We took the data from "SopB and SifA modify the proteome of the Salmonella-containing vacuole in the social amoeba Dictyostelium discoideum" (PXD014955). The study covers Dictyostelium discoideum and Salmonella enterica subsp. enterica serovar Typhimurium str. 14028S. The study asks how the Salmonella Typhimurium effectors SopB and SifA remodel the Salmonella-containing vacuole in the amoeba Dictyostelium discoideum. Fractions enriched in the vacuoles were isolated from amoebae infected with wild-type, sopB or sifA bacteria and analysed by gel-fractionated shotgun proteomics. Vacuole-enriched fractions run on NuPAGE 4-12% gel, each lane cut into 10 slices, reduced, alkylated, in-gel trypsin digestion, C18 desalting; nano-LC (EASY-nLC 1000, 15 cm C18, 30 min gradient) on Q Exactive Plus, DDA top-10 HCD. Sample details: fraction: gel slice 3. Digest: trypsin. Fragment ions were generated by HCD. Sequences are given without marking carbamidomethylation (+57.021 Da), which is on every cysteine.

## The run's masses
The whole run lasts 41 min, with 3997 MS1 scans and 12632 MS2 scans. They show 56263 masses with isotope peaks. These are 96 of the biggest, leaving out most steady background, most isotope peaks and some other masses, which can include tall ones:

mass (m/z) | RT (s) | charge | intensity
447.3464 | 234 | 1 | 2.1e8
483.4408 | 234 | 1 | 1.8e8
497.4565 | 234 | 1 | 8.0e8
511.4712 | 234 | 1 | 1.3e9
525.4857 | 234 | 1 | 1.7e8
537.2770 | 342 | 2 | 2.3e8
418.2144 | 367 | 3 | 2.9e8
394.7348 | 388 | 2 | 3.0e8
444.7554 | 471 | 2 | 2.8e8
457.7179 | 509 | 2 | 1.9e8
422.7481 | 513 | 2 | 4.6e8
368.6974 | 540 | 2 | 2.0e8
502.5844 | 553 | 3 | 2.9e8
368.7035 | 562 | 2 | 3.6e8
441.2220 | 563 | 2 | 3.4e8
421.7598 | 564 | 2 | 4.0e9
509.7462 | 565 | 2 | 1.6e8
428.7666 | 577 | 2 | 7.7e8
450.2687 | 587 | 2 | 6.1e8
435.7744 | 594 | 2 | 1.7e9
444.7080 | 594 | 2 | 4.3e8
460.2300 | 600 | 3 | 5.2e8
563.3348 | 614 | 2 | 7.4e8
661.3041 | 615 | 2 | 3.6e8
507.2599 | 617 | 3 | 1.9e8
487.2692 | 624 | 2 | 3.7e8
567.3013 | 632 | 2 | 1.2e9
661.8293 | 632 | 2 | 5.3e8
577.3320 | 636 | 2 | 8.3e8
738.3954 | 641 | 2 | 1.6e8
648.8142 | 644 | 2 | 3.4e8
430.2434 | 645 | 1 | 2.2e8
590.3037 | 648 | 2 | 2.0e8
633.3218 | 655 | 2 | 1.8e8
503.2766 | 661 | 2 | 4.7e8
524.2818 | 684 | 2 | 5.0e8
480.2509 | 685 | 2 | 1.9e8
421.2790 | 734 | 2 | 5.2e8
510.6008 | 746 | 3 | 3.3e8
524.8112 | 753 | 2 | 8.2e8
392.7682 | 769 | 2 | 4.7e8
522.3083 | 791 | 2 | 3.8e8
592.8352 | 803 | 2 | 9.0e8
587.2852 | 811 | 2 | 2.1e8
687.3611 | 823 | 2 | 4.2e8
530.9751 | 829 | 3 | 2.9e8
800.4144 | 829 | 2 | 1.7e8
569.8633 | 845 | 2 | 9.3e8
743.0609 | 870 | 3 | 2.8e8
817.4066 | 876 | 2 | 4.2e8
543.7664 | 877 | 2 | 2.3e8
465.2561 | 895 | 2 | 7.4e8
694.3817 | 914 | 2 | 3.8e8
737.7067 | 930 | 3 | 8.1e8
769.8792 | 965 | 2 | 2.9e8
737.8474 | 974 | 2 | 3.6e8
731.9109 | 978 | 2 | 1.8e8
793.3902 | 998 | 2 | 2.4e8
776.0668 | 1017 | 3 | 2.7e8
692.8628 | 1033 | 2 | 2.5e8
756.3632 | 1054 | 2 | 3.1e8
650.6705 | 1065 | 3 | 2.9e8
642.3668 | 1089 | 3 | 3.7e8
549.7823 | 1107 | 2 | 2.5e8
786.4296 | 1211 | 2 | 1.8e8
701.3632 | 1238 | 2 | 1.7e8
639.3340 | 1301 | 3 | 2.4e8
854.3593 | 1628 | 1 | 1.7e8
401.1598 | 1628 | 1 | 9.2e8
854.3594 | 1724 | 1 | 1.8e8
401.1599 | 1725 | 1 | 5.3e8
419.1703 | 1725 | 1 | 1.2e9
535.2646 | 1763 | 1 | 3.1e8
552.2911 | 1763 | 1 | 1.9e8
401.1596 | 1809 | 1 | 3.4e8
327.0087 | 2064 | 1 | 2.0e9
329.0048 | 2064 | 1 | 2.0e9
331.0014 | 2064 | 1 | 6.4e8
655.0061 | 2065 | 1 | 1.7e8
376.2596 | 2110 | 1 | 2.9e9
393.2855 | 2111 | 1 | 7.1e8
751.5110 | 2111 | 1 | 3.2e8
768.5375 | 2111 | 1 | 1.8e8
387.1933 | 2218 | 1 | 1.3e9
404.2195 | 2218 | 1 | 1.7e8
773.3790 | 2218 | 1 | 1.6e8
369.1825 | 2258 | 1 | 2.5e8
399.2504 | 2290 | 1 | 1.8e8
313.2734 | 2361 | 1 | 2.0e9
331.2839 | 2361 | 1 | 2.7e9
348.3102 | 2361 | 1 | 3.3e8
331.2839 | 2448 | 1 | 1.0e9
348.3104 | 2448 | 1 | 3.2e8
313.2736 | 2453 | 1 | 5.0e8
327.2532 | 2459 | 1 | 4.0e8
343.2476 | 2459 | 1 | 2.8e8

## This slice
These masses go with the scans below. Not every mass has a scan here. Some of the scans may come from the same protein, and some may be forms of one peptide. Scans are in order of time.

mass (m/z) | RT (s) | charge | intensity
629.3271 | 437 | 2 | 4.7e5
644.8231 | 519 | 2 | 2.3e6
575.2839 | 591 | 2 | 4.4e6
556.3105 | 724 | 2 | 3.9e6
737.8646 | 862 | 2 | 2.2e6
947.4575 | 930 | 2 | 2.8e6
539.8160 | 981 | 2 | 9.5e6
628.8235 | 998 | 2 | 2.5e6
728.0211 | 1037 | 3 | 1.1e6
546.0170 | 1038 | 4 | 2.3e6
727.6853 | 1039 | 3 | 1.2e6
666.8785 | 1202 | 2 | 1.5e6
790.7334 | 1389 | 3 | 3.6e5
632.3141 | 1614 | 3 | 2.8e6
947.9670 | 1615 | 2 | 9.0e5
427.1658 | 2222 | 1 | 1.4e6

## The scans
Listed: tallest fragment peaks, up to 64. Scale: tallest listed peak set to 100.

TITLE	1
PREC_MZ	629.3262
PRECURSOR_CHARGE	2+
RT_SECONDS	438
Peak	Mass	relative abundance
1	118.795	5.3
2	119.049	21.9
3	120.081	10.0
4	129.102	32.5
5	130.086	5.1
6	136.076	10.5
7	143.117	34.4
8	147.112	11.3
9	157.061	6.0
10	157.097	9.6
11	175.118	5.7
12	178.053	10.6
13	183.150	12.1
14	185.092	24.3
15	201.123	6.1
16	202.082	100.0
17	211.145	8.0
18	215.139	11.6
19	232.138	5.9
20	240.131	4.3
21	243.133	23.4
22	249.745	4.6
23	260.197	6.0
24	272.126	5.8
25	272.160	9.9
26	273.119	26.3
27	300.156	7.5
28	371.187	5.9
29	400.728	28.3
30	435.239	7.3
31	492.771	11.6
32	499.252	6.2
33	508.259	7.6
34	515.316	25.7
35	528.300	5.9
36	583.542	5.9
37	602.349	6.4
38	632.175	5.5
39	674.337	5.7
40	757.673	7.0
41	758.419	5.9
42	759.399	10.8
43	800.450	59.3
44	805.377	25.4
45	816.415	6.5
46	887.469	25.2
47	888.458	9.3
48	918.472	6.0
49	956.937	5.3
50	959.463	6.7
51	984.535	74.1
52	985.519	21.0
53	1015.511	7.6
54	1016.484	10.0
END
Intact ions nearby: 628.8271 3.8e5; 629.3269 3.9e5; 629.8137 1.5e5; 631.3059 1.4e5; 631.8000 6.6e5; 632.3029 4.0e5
Explained peaks: 147.112 -> y1 +K, 260.197 -> y2 +L, 515.316 -> y5 +PTG, 602.349 -> y6 +S, 800.450 -> y8 +PT, 400.728 -> y8 2+, 984.535 -> y10 +PS, 492.771 -> y10 2+, 202.082 -> b2 +SN, 273.119 -> b3 +A, 129.102 -> y1-H2O, 130.086 -> y1-NH3, 435.239 -> y9-H2O 2+, 157.097 -> int(PS-CO), 185.092 -> int(PS), 272.160 -> int(TGL)
Sequences that fit: {"SNAPSPTSPTGLK picked at isotope +1": "secure"}
From: Exocyst complex component 7 (exoc7, Q558Z9)

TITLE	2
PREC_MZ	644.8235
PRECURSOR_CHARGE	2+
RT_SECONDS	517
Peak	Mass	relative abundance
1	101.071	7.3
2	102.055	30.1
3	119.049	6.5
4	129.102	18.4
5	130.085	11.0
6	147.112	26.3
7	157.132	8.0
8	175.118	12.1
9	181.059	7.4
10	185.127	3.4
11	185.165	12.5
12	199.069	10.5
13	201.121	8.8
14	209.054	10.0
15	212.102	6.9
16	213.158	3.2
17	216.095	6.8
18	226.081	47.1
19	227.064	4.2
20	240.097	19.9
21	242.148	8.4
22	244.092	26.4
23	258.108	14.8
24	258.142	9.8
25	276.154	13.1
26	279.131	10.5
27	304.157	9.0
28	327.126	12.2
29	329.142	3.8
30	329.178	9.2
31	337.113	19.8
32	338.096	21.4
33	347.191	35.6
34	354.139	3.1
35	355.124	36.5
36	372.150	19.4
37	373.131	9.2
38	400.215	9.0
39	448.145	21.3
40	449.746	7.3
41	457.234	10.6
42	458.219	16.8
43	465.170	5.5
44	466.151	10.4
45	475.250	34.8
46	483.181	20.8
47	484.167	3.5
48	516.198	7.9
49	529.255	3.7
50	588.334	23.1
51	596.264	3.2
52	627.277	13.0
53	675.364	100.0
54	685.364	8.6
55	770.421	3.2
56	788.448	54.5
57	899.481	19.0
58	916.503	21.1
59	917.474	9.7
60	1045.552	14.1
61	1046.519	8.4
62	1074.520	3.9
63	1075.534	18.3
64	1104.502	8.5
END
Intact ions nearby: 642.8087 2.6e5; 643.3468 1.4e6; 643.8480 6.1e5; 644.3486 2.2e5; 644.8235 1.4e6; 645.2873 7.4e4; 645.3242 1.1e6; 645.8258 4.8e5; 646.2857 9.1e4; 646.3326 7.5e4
Explained peaks: 147.112 -> y1 +K, 276.154 -> y2 +E, 347.191 -> y3 +A, 475.250 -> y4 +Q, 588.334 -> y5 +I, 675.364 -> y6 +S, 788.448 -> y7 +L, 916.503 -> y8 +Q, 1045.552 -> y9 +E, 244.092 -> b2 +EN, 373.131 -> b3 +E, 129.102 -> y1-H2O, 130.085 -> y1-NH3, 258.142 -> y2-H2O, 329.178 -> y3-H2O, 457.234 -> y4-H2O, 458.219 -> y4-NH3, 899.481 -> y8-NH3, 226.081 -> b2-H2O, 227.064 -> b2-NH3, 355.124 -> b3-H2O, 483.181 -> b4-H2O, 484.167 -> b4-NH3, 596.264 -> b5-H2O, 102.055 -> a1, 216.095 -> a2, 201.121 -> int(LS), 240.097 -> int(EQ-H2O), 242.148 -> int(QL), 258.108 -> int(EQ), 329.142 -> int(QAE), 354.139 -> int(NEQ-H2O), 372.150 -> int(NEQ), 400.215 -> int(SIQA), 101.071 -> immonium Q
Sequences that fit: {"ENEQLSIQAEK": "secure"}
From: Formin-A (forA, Q54WH2)

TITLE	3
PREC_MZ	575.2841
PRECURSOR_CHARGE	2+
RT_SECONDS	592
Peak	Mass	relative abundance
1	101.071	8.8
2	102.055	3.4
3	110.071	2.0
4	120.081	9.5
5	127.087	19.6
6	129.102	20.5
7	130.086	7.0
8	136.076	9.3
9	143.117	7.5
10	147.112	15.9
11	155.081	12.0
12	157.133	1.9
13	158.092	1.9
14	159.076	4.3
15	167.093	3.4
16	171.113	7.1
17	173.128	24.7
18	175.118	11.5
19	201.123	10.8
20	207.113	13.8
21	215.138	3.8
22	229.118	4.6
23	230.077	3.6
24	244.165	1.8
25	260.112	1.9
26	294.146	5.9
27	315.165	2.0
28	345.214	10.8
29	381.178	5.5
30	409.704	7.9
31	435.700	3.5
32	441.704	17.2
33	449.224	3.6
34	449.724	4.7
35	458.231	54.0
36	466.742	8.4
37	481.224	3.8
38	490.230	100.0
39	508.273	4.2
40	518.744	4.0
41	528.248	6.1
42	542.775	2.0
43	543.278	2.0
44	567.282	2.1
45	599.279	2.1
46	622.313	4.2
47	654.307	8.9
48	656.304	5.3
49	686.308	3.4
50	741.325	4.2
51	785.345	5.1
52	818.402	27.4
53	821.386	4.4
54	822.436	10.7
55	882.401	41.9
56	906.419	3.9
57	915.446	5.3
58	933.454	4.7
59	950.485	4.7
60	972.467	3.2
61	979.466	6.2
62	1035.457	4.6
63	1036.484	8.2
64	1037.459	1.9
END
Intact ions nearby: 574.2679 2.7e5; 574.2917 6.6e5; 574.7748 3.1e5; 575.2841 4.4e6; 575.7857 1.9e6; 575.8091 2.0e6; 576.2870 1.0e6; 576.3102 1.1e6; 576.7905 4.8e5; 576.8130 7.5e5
Explained peaks: 147.112 -> y1 +K, 294.146 -> y2 +M(+15.99), 381.178 -> y3 +S, 528.248 -> y4 +F, 656.304 -> y5 +Q, 785.345 -> y6 +E, 882.401 -> y7 +P, 441.704 -> y7 2+, 979.466 -> y8 +P, 490.230 -> y8 2+, 1036.484 -> y9 +G, 518.744 -> y9 2+, 171.113 -> b2 +LG, 622.313 -> b6, 129.102 -> y1-H2O, 130.086 -> y1-NH3, 818.402 -> y7-CH4SO, 409.704 -> y7-CH4SO 2+, 458.231 -> y8-CH4SO 2+, 481.224 -> y8-H2O 2+, 143.117 -> a2, 127.087 -> int(GP-CO), 155.081 -> int(GP), 599.279 -> int(PPEQF), 101.071 -> immonium Q, 102.055 -> immonium E, 120.081 -> immonium F
Sequences that fit: {"LGPPEQFSM(+15.99)K": "secure"}
From: Formin-A (forA, Q54WH2)

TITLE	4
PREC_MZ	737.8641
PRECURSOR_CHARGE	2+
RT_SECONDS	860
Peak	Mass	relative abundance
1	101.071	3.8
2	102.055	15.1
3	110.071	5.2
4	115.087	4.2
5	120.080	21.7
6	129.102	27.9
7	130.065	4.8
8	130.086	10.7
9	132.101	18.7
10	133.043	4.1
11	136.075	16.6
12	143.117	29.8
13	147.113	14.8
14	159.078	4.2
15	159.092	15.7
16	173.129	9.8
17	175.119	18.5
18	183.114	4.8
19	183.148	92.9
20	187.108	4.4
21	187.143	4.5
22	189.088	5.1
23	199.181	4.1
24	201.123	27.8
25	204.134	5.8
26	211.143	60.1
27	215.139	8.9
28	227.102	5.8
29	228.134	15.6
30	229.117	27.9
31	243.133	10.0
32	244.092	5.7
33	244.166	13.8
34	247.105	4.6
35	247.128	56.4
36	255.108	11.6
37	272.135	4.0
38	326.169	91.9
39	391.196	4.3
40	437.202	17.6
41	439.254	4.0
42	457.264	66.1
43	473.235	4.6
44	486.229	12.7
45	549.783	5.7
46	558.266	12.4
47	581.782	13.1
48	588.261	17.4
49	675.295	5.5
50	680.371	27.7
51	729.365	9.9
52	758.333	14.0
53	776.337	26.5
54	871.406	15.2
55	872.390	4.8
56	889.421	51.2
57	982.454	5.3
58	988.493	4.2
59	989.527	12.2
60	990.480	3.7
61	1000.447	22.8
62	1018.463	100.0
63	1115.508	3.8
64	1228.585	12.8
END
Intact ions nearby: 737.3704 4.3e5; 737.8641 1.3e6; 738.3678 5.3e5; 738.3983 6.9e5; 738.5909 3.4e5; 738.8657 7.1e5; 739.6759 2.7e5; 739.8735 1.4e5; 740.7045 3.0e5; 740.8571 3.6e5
Explained peaks: 132.101 -> y1 +L, 247.128 -> y2 +D, 457.264 -> y4 +PI, 473.235 -> b4, 588.261 -> b5 +D, 675.295 -> b6 +S, 776.337 -> b7 +T, 889.421 -> b8 +I, 1018.463 -> b9 +E, 1115.508 -> b10 +P, 558.266 -> b10 2+, 229.117 -> y2-H2O, 439.254 -> y4-H2O, 758.333 -> b7-H2O, 871.406 -> b8-H2O, 872.390 -> b8-NH3, 1000.447 -> b9-H2O, 183.148 -> int(PI-CO), 187.143 -> int(TI-CO), 189.088 -> int(ST), 211.143 -> int(PI), 215.139 -> int(TI), 227.102 -> int(EP), 243.133 -> int(IE), 244.092 -> int(DQ), 326.169 -> int(PID), 101.071 -> immonium Q, 102.055 -> immonium E
Sequences that fit: {"KTDQDSTIEPIDL": "secure"}
From: Formin-A (forA, Q54WH2)

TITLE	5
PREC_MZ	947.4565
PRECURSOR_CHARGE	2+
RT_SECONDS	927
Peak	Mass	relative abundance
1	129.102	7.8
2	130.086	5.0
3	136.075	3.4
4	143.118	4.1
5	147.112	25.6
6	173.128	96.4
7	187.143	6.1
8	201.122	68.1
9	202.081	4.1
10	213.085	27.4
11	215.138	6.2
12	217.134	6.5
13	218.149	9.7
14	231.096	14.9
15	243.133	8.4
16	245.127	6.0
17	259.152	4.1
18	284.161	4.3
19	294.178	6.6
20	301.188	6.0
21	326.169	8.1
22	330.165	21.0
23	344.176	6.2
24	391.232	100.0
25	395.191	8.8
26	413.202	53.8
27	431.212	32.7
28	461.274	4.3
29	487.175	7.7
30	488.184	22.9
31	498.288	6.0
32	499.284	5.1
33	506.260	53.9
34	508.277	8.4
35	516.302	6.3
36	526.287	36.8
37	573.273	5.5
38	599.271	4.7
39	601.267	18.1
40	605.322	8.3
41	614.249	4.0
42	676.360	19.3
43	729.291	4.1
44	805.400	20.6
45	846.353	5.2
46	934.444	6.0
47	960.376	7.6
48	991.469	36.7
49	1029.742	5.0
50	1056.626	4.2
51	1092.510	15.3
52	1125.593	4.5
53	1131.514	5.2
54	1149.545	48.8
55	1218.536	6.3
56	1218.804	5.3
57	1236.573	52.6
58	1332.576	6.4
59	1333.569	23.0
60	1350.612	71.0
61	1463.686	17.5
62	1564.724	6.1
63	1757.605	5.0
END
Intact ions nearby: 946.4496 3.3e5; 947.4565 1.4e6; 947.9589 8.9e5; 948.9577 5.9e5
Explained peaks: 147.112 -> y1 +K, 294.178 -> y2 +F, 391.232 -> y3 +P, 506.260 -> y4 +D, 605.322 -> y5 +V, 676.360 -> y6 +A, 805.400 -> y7 +E, 934.444 -> y8 +E, 991.469 -> y9 +G, 1092.510 -> y10 +T, 1149.545 -> y11 +G, 1236.573 -> y12 +S, 1350.612 -> y13 +N, 1463.686 -> y14 +L, 1564.724 -> y15 +T, 201.122 -> b2 +SI, 330.165 -> b3 +E, 431.212 -> b4 +T, 1218.536 -> b12, 129.102 -> y1-H2O, 130.086 -> y1-NH3, 1131.514 -> y11-H2O, 1332.576 -> y13-H2O, 1333.569 -> y13-NH3, 413.202 -> b4-H2O, 526.287 -> b5-H2O, 173.128 -> a2, 187.143 -> int(TL-CO), 202.081 -> int(NS), 213.085 -> int(DP), 215.138 -> int(TL), 217.134 -> int(PF-CO), 231.096 -> int(ET), 243.133 -> int(IE), 245.127 -> int(PF)
Sequences that fit: {"SIETLNSGTGEEAVDPFK": "secure"}
From: Formin-A (forA, Q54WH2)

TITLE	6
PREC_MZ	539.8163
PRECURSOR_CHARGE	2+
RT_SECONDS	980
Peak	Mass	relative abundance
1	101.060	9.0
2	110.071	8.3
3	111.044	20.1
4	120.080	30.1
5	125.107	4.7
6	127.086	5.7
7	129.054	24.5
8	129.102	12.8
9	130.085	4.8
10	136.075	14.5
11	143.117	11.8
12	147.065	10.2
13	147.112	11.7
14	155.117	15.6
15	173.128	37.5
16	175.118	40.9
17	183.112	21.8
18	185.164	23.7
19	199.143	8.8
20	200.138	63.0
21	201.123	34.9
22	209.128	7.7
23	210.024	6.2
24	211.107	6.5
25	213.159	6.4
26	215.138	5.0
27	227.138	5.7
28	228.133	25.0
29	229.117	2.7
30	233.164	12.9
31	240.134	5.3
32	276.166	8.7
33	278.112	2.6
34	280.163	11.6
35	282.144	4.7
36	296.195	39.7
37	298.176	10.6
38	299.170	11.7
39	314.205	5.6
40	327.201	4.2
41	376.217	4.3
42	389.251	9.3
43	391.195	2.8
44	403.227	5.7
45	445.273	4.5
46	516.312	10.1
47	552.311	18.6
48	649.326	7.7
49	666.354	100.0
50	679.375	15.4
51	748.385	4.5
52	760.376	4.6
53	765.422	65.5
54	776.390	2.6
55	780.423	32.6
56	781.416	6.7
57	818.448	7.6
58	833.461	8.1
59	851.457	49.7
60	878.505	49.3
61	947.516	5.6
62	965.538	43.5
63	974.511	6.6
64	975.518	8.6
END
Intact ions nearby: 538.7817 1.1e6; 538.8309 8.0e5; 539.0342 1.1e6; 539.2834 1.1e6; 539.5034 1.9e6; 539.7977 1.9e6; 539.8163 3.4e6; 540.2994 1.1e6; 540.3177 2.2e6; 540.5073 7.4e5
Explained peaks: 175.118 -> y1 +R, 276.166 -> y2 +T, 389.251 -> y3 +L, 552.311 -> y4 +Y, 666.354 -> y5 +N, 765.422 -> y6 +V, 878.505 -> y7 +L, 965.538 -> y8 +S, 201.123 -> b2 +LS, 314.205 -> b3 +L, 649.326 -> y5-NH3, 183.112 -> b2-H2O, 296.195 -> b3-H2O, 173.128 -> a2, 185.164 -> int(LV-CO), 213.159 -> int(LV), 215.138 -> int(LT), 278.112 -> int(NY), 327.201 -> int(LVN), 391.195 -> int(NYL), 136.075 -> immonium Y
Sequences that fit: {"LSLVNYLTR": "secure"}
From: Formin-A (forA, Q54WH2)

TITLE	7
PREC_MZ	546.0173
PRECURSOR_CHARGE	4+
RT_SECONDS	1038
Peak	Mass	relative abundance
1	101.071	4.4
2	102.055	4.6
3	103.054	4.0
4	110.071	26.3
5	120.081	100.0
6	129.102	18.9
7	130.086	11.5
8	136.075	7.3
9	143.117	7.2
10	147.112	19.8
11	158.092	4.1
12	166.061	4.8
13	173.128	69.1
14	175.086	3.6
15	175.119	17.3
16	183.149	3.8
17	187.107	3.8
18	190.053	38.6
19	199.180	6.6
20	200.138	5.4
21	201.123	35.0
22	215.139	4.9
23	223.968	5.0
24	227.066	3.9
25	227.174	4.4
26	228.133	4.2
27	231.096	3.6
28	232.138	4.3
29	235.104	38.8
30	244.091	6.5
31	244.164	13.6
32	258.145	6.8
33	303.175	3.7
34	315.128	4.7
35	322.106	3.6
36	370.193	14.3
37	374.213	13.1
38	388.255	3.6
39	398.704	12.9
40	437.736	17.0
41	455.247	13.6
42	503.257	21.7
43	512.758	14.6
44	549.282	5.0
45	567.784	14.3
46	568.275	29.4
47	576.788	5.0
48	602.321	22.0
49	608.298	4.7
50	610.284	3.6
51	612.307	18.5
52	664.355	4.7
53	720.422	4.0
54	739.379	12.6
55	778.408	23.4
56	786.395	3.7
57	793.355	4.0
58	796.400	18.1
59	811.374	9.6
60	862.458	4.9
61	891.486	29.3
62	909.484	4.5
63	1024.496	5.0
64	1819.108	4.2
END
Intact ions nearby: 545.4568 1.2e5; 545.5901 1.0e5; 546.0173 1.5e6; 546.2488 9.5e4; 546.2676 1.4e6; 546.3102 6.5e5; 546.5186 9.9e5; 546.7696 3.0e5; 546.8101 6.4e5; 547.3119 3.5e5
Explained peaks: 175.119 -> y1 +R, 232.138 -> y2 +G, 303.175 -> y3 +A, 374.213 -> y4 +A, 503.257 -> y5 +E, 602.321 -> y6 +V, 739.379 -> y7 +H, 370.193 -> y7 2+, 796.400 -> y8 +G, 398.704 -> y8 2+, 909.484 -> y9 +L, 455.247 -> y9 2+, 512.758 -> y10 2+ +D, 576.788 -> y11 2+ +Q, 612.307 -> y12 2+ +A, 811.374 -> b7, 158.092 -> y1-NH3, 891.486 -> y9-H2O, 567.784 -> y11-H2O 2+, 568.275 -> y11-NH3 2+, 1024.496 -> y19-H2O 2+, 793.355 -> b7-H2O, 235.104 -> a2, 200.138 -> int(LN-CO), 228.133 -> int(LN), 244.091 -> int(QD), 315.128 -> int(AQD), 101.071 -> immonium Q, 102.055 -> immonium E, 110.071 -> immonium H, 120.081 -> immonium F
Sequences that fit: {"DFPHLNSFAQDLGHVEAAGR": "secure"}
From: Formin-A (forA, Q54WH2)

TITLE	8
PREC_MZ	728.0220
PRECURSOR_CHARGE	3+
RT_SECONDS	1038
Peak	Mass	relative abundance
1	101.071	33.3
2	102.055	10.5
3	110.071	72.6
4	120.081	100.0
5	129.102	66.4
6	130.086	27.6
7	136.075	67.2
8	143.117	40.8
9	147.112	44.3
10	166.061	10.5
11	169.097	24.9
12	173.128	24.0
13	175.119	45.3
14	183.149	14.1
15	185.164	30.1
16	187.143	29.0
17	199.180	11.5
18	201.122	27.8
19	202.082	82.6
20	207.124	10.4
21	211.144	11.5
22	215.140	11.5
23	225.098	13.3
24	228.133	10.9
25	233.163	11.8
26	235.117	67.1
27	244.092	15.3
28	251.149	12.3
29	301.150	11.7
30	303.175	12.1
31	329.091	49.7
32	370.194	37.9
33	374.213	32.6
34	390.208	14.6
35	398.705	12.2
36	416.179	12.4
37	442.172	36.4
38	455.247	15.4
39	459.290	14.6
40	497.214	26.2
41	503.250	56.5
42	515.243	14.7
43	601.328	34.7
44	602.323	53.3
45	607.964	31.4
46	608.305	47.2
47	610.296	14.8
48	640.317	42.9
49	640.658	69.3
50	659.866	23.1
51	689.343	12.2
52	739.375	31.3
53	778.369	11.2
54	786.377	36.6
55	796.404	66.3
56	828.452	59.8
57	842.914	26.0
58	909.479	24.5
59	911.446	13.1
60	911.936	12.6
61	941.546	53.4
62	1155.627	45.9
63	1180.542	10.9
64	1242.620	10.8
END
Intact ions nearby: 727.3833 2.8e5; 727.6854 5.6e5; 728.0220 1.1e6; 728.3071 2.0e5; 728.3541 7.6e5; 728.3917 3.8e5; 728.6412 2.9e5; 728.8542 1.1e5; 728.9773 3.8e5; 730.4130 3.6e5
Explained peaks: 175.119 -> y1 +R, 303.175 -> y3 +AG, 374.213 -> y4 +A, 503.250 -> y5 +E, 602.323 -> y6 +V, 739.375 -> y7 +H, 370.194 -> y7 2+, 796.404 -> y8 +G, 398.705 -> y8 2+, 909.479 -> y9 +L, 455.247 -> y9 2+, 786.377 -> y15 2+, 842.914 -> y16 2+ +L, 911.446 -> y17 2+ +H, 607.964 -> y17 3+, 640.317 -> y18 3+ +P, 689.343 -> y19 3+ +F, 497.214 -> b4, 610.296 -> b5 +L, 515.243 -> b9 2+, 101.071 -> immonium Q, 102.055 -> immonium E, 110.071 -> immonium H, 120.081 -> immonium F, 640.658 -> y18 3+ M+1
Sequences that fit: {"DFPHLNSFAQDLGHVEAAGR picked at isotope +1": "secure"}
From: Formin-A (forA, Q54WH2)

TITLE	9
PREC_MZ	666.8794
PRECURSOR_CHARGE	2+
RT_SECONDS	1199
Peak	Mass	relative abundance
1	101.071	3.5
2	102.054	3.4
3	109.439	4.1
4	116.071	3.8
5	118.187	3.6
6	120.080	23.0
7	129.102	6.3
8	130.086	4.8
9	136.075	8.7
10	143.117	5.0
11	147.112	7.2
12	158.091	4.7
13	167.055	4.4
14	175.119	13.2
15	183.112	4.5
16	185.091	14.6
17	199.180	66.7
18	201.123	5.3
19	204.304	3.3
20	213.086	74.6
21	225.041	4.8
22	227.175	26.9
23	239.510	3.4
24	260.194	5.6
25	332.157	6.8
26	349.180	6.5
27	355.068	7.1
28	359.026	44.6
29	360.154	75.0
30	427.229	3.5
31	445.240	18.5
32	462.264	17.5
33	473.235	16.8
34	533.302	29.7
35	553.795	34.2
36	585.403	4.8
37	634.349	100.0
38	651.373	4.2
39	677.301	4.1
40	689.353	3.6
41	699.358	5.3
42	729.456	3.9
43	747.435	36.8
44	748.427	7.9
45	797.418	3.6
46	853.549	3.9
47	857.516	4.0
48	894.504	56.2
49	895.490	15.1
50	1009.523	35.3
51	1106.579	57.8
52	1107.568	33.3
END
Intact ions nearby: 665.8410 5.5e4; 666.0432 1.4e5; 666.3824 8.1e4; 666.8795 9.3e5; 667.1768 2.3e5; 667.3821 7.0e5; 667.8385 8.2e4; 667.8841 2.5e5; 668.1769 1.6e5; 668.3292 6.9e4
Explained peaks: 175.119 -> y1 +R, 349.180 -> y3 +SS, 462.264 -> y4 +I, 533.302 -> y5 +A, 634.349 -> y6 +T, 747.435 -> y7 +I, 894.504 -> y8 +F, 1009.523 -> y9 +D, 1106.579 -> y10 +P, 553.795 -> y10 2+, 227.175 -> b2 +LL, 158.091 -> y1-NH3, 332.157 -> y3-NH3, 445.240 -> y4-NH3, 199.180 -> a2, 183.112 -> int(IS-H2O), 185.091 -> int(PD-CO), 201.123 -> int(IS), 213.086 -> int(PD), 360.154 -> int(PDF), 473.235 -> int(LPDF), 120.080 -> immonium F
Sequences that fit: {"LLPDFITAISSR": "secure"}
From: Exocyst complex component 7 (exoc7, Q558Z9)

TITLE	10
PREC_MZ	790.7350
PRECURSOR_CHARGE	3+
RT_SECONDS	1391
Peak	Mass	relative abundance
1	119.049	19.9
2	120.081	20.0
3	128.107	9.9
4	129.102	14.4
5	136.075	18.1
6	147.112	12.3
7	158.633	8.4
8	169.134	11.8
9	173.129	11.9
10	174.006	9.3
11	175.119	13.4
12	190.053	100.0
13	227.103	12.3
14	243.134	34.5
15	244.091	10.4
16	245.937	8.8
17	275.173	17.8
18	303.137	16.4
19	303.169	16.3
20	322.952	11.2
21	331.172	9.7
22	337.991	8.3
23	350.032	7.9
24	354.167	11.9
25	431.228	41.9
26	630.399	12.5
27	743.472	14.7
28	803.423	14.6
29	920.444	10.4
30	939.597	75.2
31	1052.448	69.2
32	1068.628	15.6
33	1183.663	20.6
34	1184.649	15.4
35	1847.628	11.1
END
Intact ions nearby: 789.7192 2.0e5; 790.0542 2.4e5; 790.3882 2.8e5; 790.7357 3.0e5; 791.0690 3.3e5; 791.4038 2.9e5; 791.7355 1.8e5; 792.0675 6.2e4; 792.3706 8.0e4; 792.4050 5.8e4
Explained peaks: 175.119 -> y1 +R, 630.399 -> y5, 743.472 -> y6 +I, 939.597 -> y8 +PV, 1068.628 -> y9 +E, 1183.663 -> y10 +D, 190.053 -> b1 +(+42.01)-M(+15.99), 303.137 -> b2 +I
Sequences that fit: {"(+42.01)-M(+15.99)IESENPNTLDEPVIQTILR": "probable"}
From: Protein YIPF6 homolog (yipf6, Q54RZ2)

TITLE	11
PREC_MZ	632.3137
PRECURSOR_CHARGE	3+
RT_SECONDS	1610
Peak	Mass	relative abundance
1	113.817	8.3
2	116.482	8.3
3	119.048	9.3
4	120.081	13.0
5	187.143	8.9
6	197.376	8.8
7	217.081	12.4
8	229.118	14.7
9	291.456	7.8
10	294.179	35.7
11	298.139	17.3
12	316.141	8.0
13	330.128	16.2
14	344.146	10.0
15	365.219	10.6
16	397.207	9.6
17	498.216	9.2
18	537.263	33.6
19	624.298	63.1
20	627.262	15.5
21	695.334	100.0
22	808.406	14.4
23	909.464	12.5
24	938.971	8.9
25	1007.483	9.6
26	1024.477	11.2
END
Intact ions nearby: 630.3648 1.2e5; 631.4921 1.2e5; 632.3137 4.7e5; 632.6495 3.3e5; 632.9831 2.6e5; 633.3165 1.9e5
Explained peaks: 294.179 -> y2 +FK, 365.219 -> y3 +A, 537.263 -> y5 +GD, 624.298 -> y6 +S, 695.334 -> y7 +A, 808.406 -> y8 +I, 909.464 -> y9 +T, 1024.477 -> y10 +D, 217.081 -> b2 +ES, 298.139 -> b3-H2O, 397.207 -> b4-H2O, 627.262 -> b6-H2O, 229.118 -> int(DL), 330.128 -> int(VDD), 344.146 -> int(DDL), 120.081 -> immonium F
Sequences that fit: {"ESVVDDLLDTIASGDAFK": "secure"}
From: Formin-A (forA, Q54WH2)

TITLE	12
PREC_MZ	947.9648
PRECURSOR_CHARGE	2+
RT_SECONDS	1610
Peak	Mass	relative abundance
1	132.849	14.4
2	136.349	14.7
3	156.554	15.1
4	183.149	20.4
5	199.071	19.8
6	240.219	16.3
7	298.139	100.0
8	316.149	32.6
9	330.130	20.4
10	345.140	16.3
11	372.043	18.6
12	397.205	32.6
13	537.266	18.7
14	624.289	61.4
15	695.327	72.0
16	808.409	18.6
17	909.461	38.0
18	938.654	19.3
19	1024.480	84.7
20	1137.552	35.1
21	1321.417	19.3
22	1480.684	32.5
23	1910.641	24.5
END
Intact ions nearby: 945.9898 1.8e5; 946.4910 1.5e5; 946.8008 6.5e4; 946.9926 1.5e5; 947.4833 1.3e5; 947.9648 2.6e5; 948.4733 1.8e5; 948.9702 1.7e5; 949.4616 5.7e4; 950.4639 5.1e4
Same neutral mass as scan 11, in a different charge state and at about the same time. Recurring here: scan 11's y5, y6, y7, y8, y9 and y10.
Explained peaks: 537.266 -> y5, 624.289 -> y6 +S, 695.327 -> y7 +A, 808.409 -> y8 +I, 909.461 -> y9 +T, 1024.480 -> y10 +D, 1137.552 -> y11 +L, 1480.684 -> y14 +DDL, 316.149 -> b3 +ESV, 199.071 -> b2-H2O, 298.139 -> b3-H2O, 397.205 -> b4-H2O
Sequences that fit: {"ESVVDDLLDTIASGDAFK": "probable"}
From: Formin-A (forA, Q54WH2)

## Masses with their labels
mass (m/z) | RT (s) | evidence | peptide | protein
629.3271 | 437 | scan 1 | SNAPSPTSPTGLK picked at isotope +1 | exoc7
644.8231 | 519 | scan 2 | ENEQLSIQAEK | forA
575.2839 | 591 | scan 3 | LGPPEQFSM(+15.99)K | forA
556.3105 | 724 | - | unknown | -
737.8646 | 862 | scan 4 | KTDQDSTIEPIDL | forA
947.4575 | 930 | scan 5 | SIETLNSGTGEEAVDPFK | forA
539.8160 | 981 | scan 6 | LSLVNYLTR | forA
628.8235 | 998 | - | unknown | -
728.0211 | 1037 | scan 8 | DFPHLNSFAQDLGHVEAAGR picked at isotope +1 | forA
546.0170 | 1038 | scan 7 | DFPHLNSFAQDLGHVEAAGR | forA
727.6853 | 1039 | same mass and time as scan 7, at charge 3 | DFPHLNSFAQDLGHVEAAGR | forA
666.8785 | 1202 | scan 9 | LLPDFITAISSR | exoc7
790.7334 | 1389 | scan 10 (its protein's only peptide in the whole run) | (+42.01)-M(+15.99)IESENPNTLDEPVIQTILR | yipf6 (rests on one peptide)
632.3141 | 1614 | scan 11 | ESVVDDLLDTIASGDAFK | forA
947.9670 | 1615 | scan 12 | ESVVDDLLDTIASGDAFK | forA
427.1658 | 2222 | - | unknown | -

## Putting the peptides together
- Scans 1 and 9: 2 peptides of Exocyst complex component 7 (exoc7, Q558Z9). These scans cover residues 19-31 and 515-526 of its 840 residues.
- Scans 2, 3, 4, 5, 6, 7, 8, 11 and 12: 7 peptides of Formin-A (forA, Q54WH2). These scans cover residues 900-909, 1000-1008, 1013-1032, 1055-1072, 1135-1145, 1181-1198 and 1206-1218 of its 1218 residues.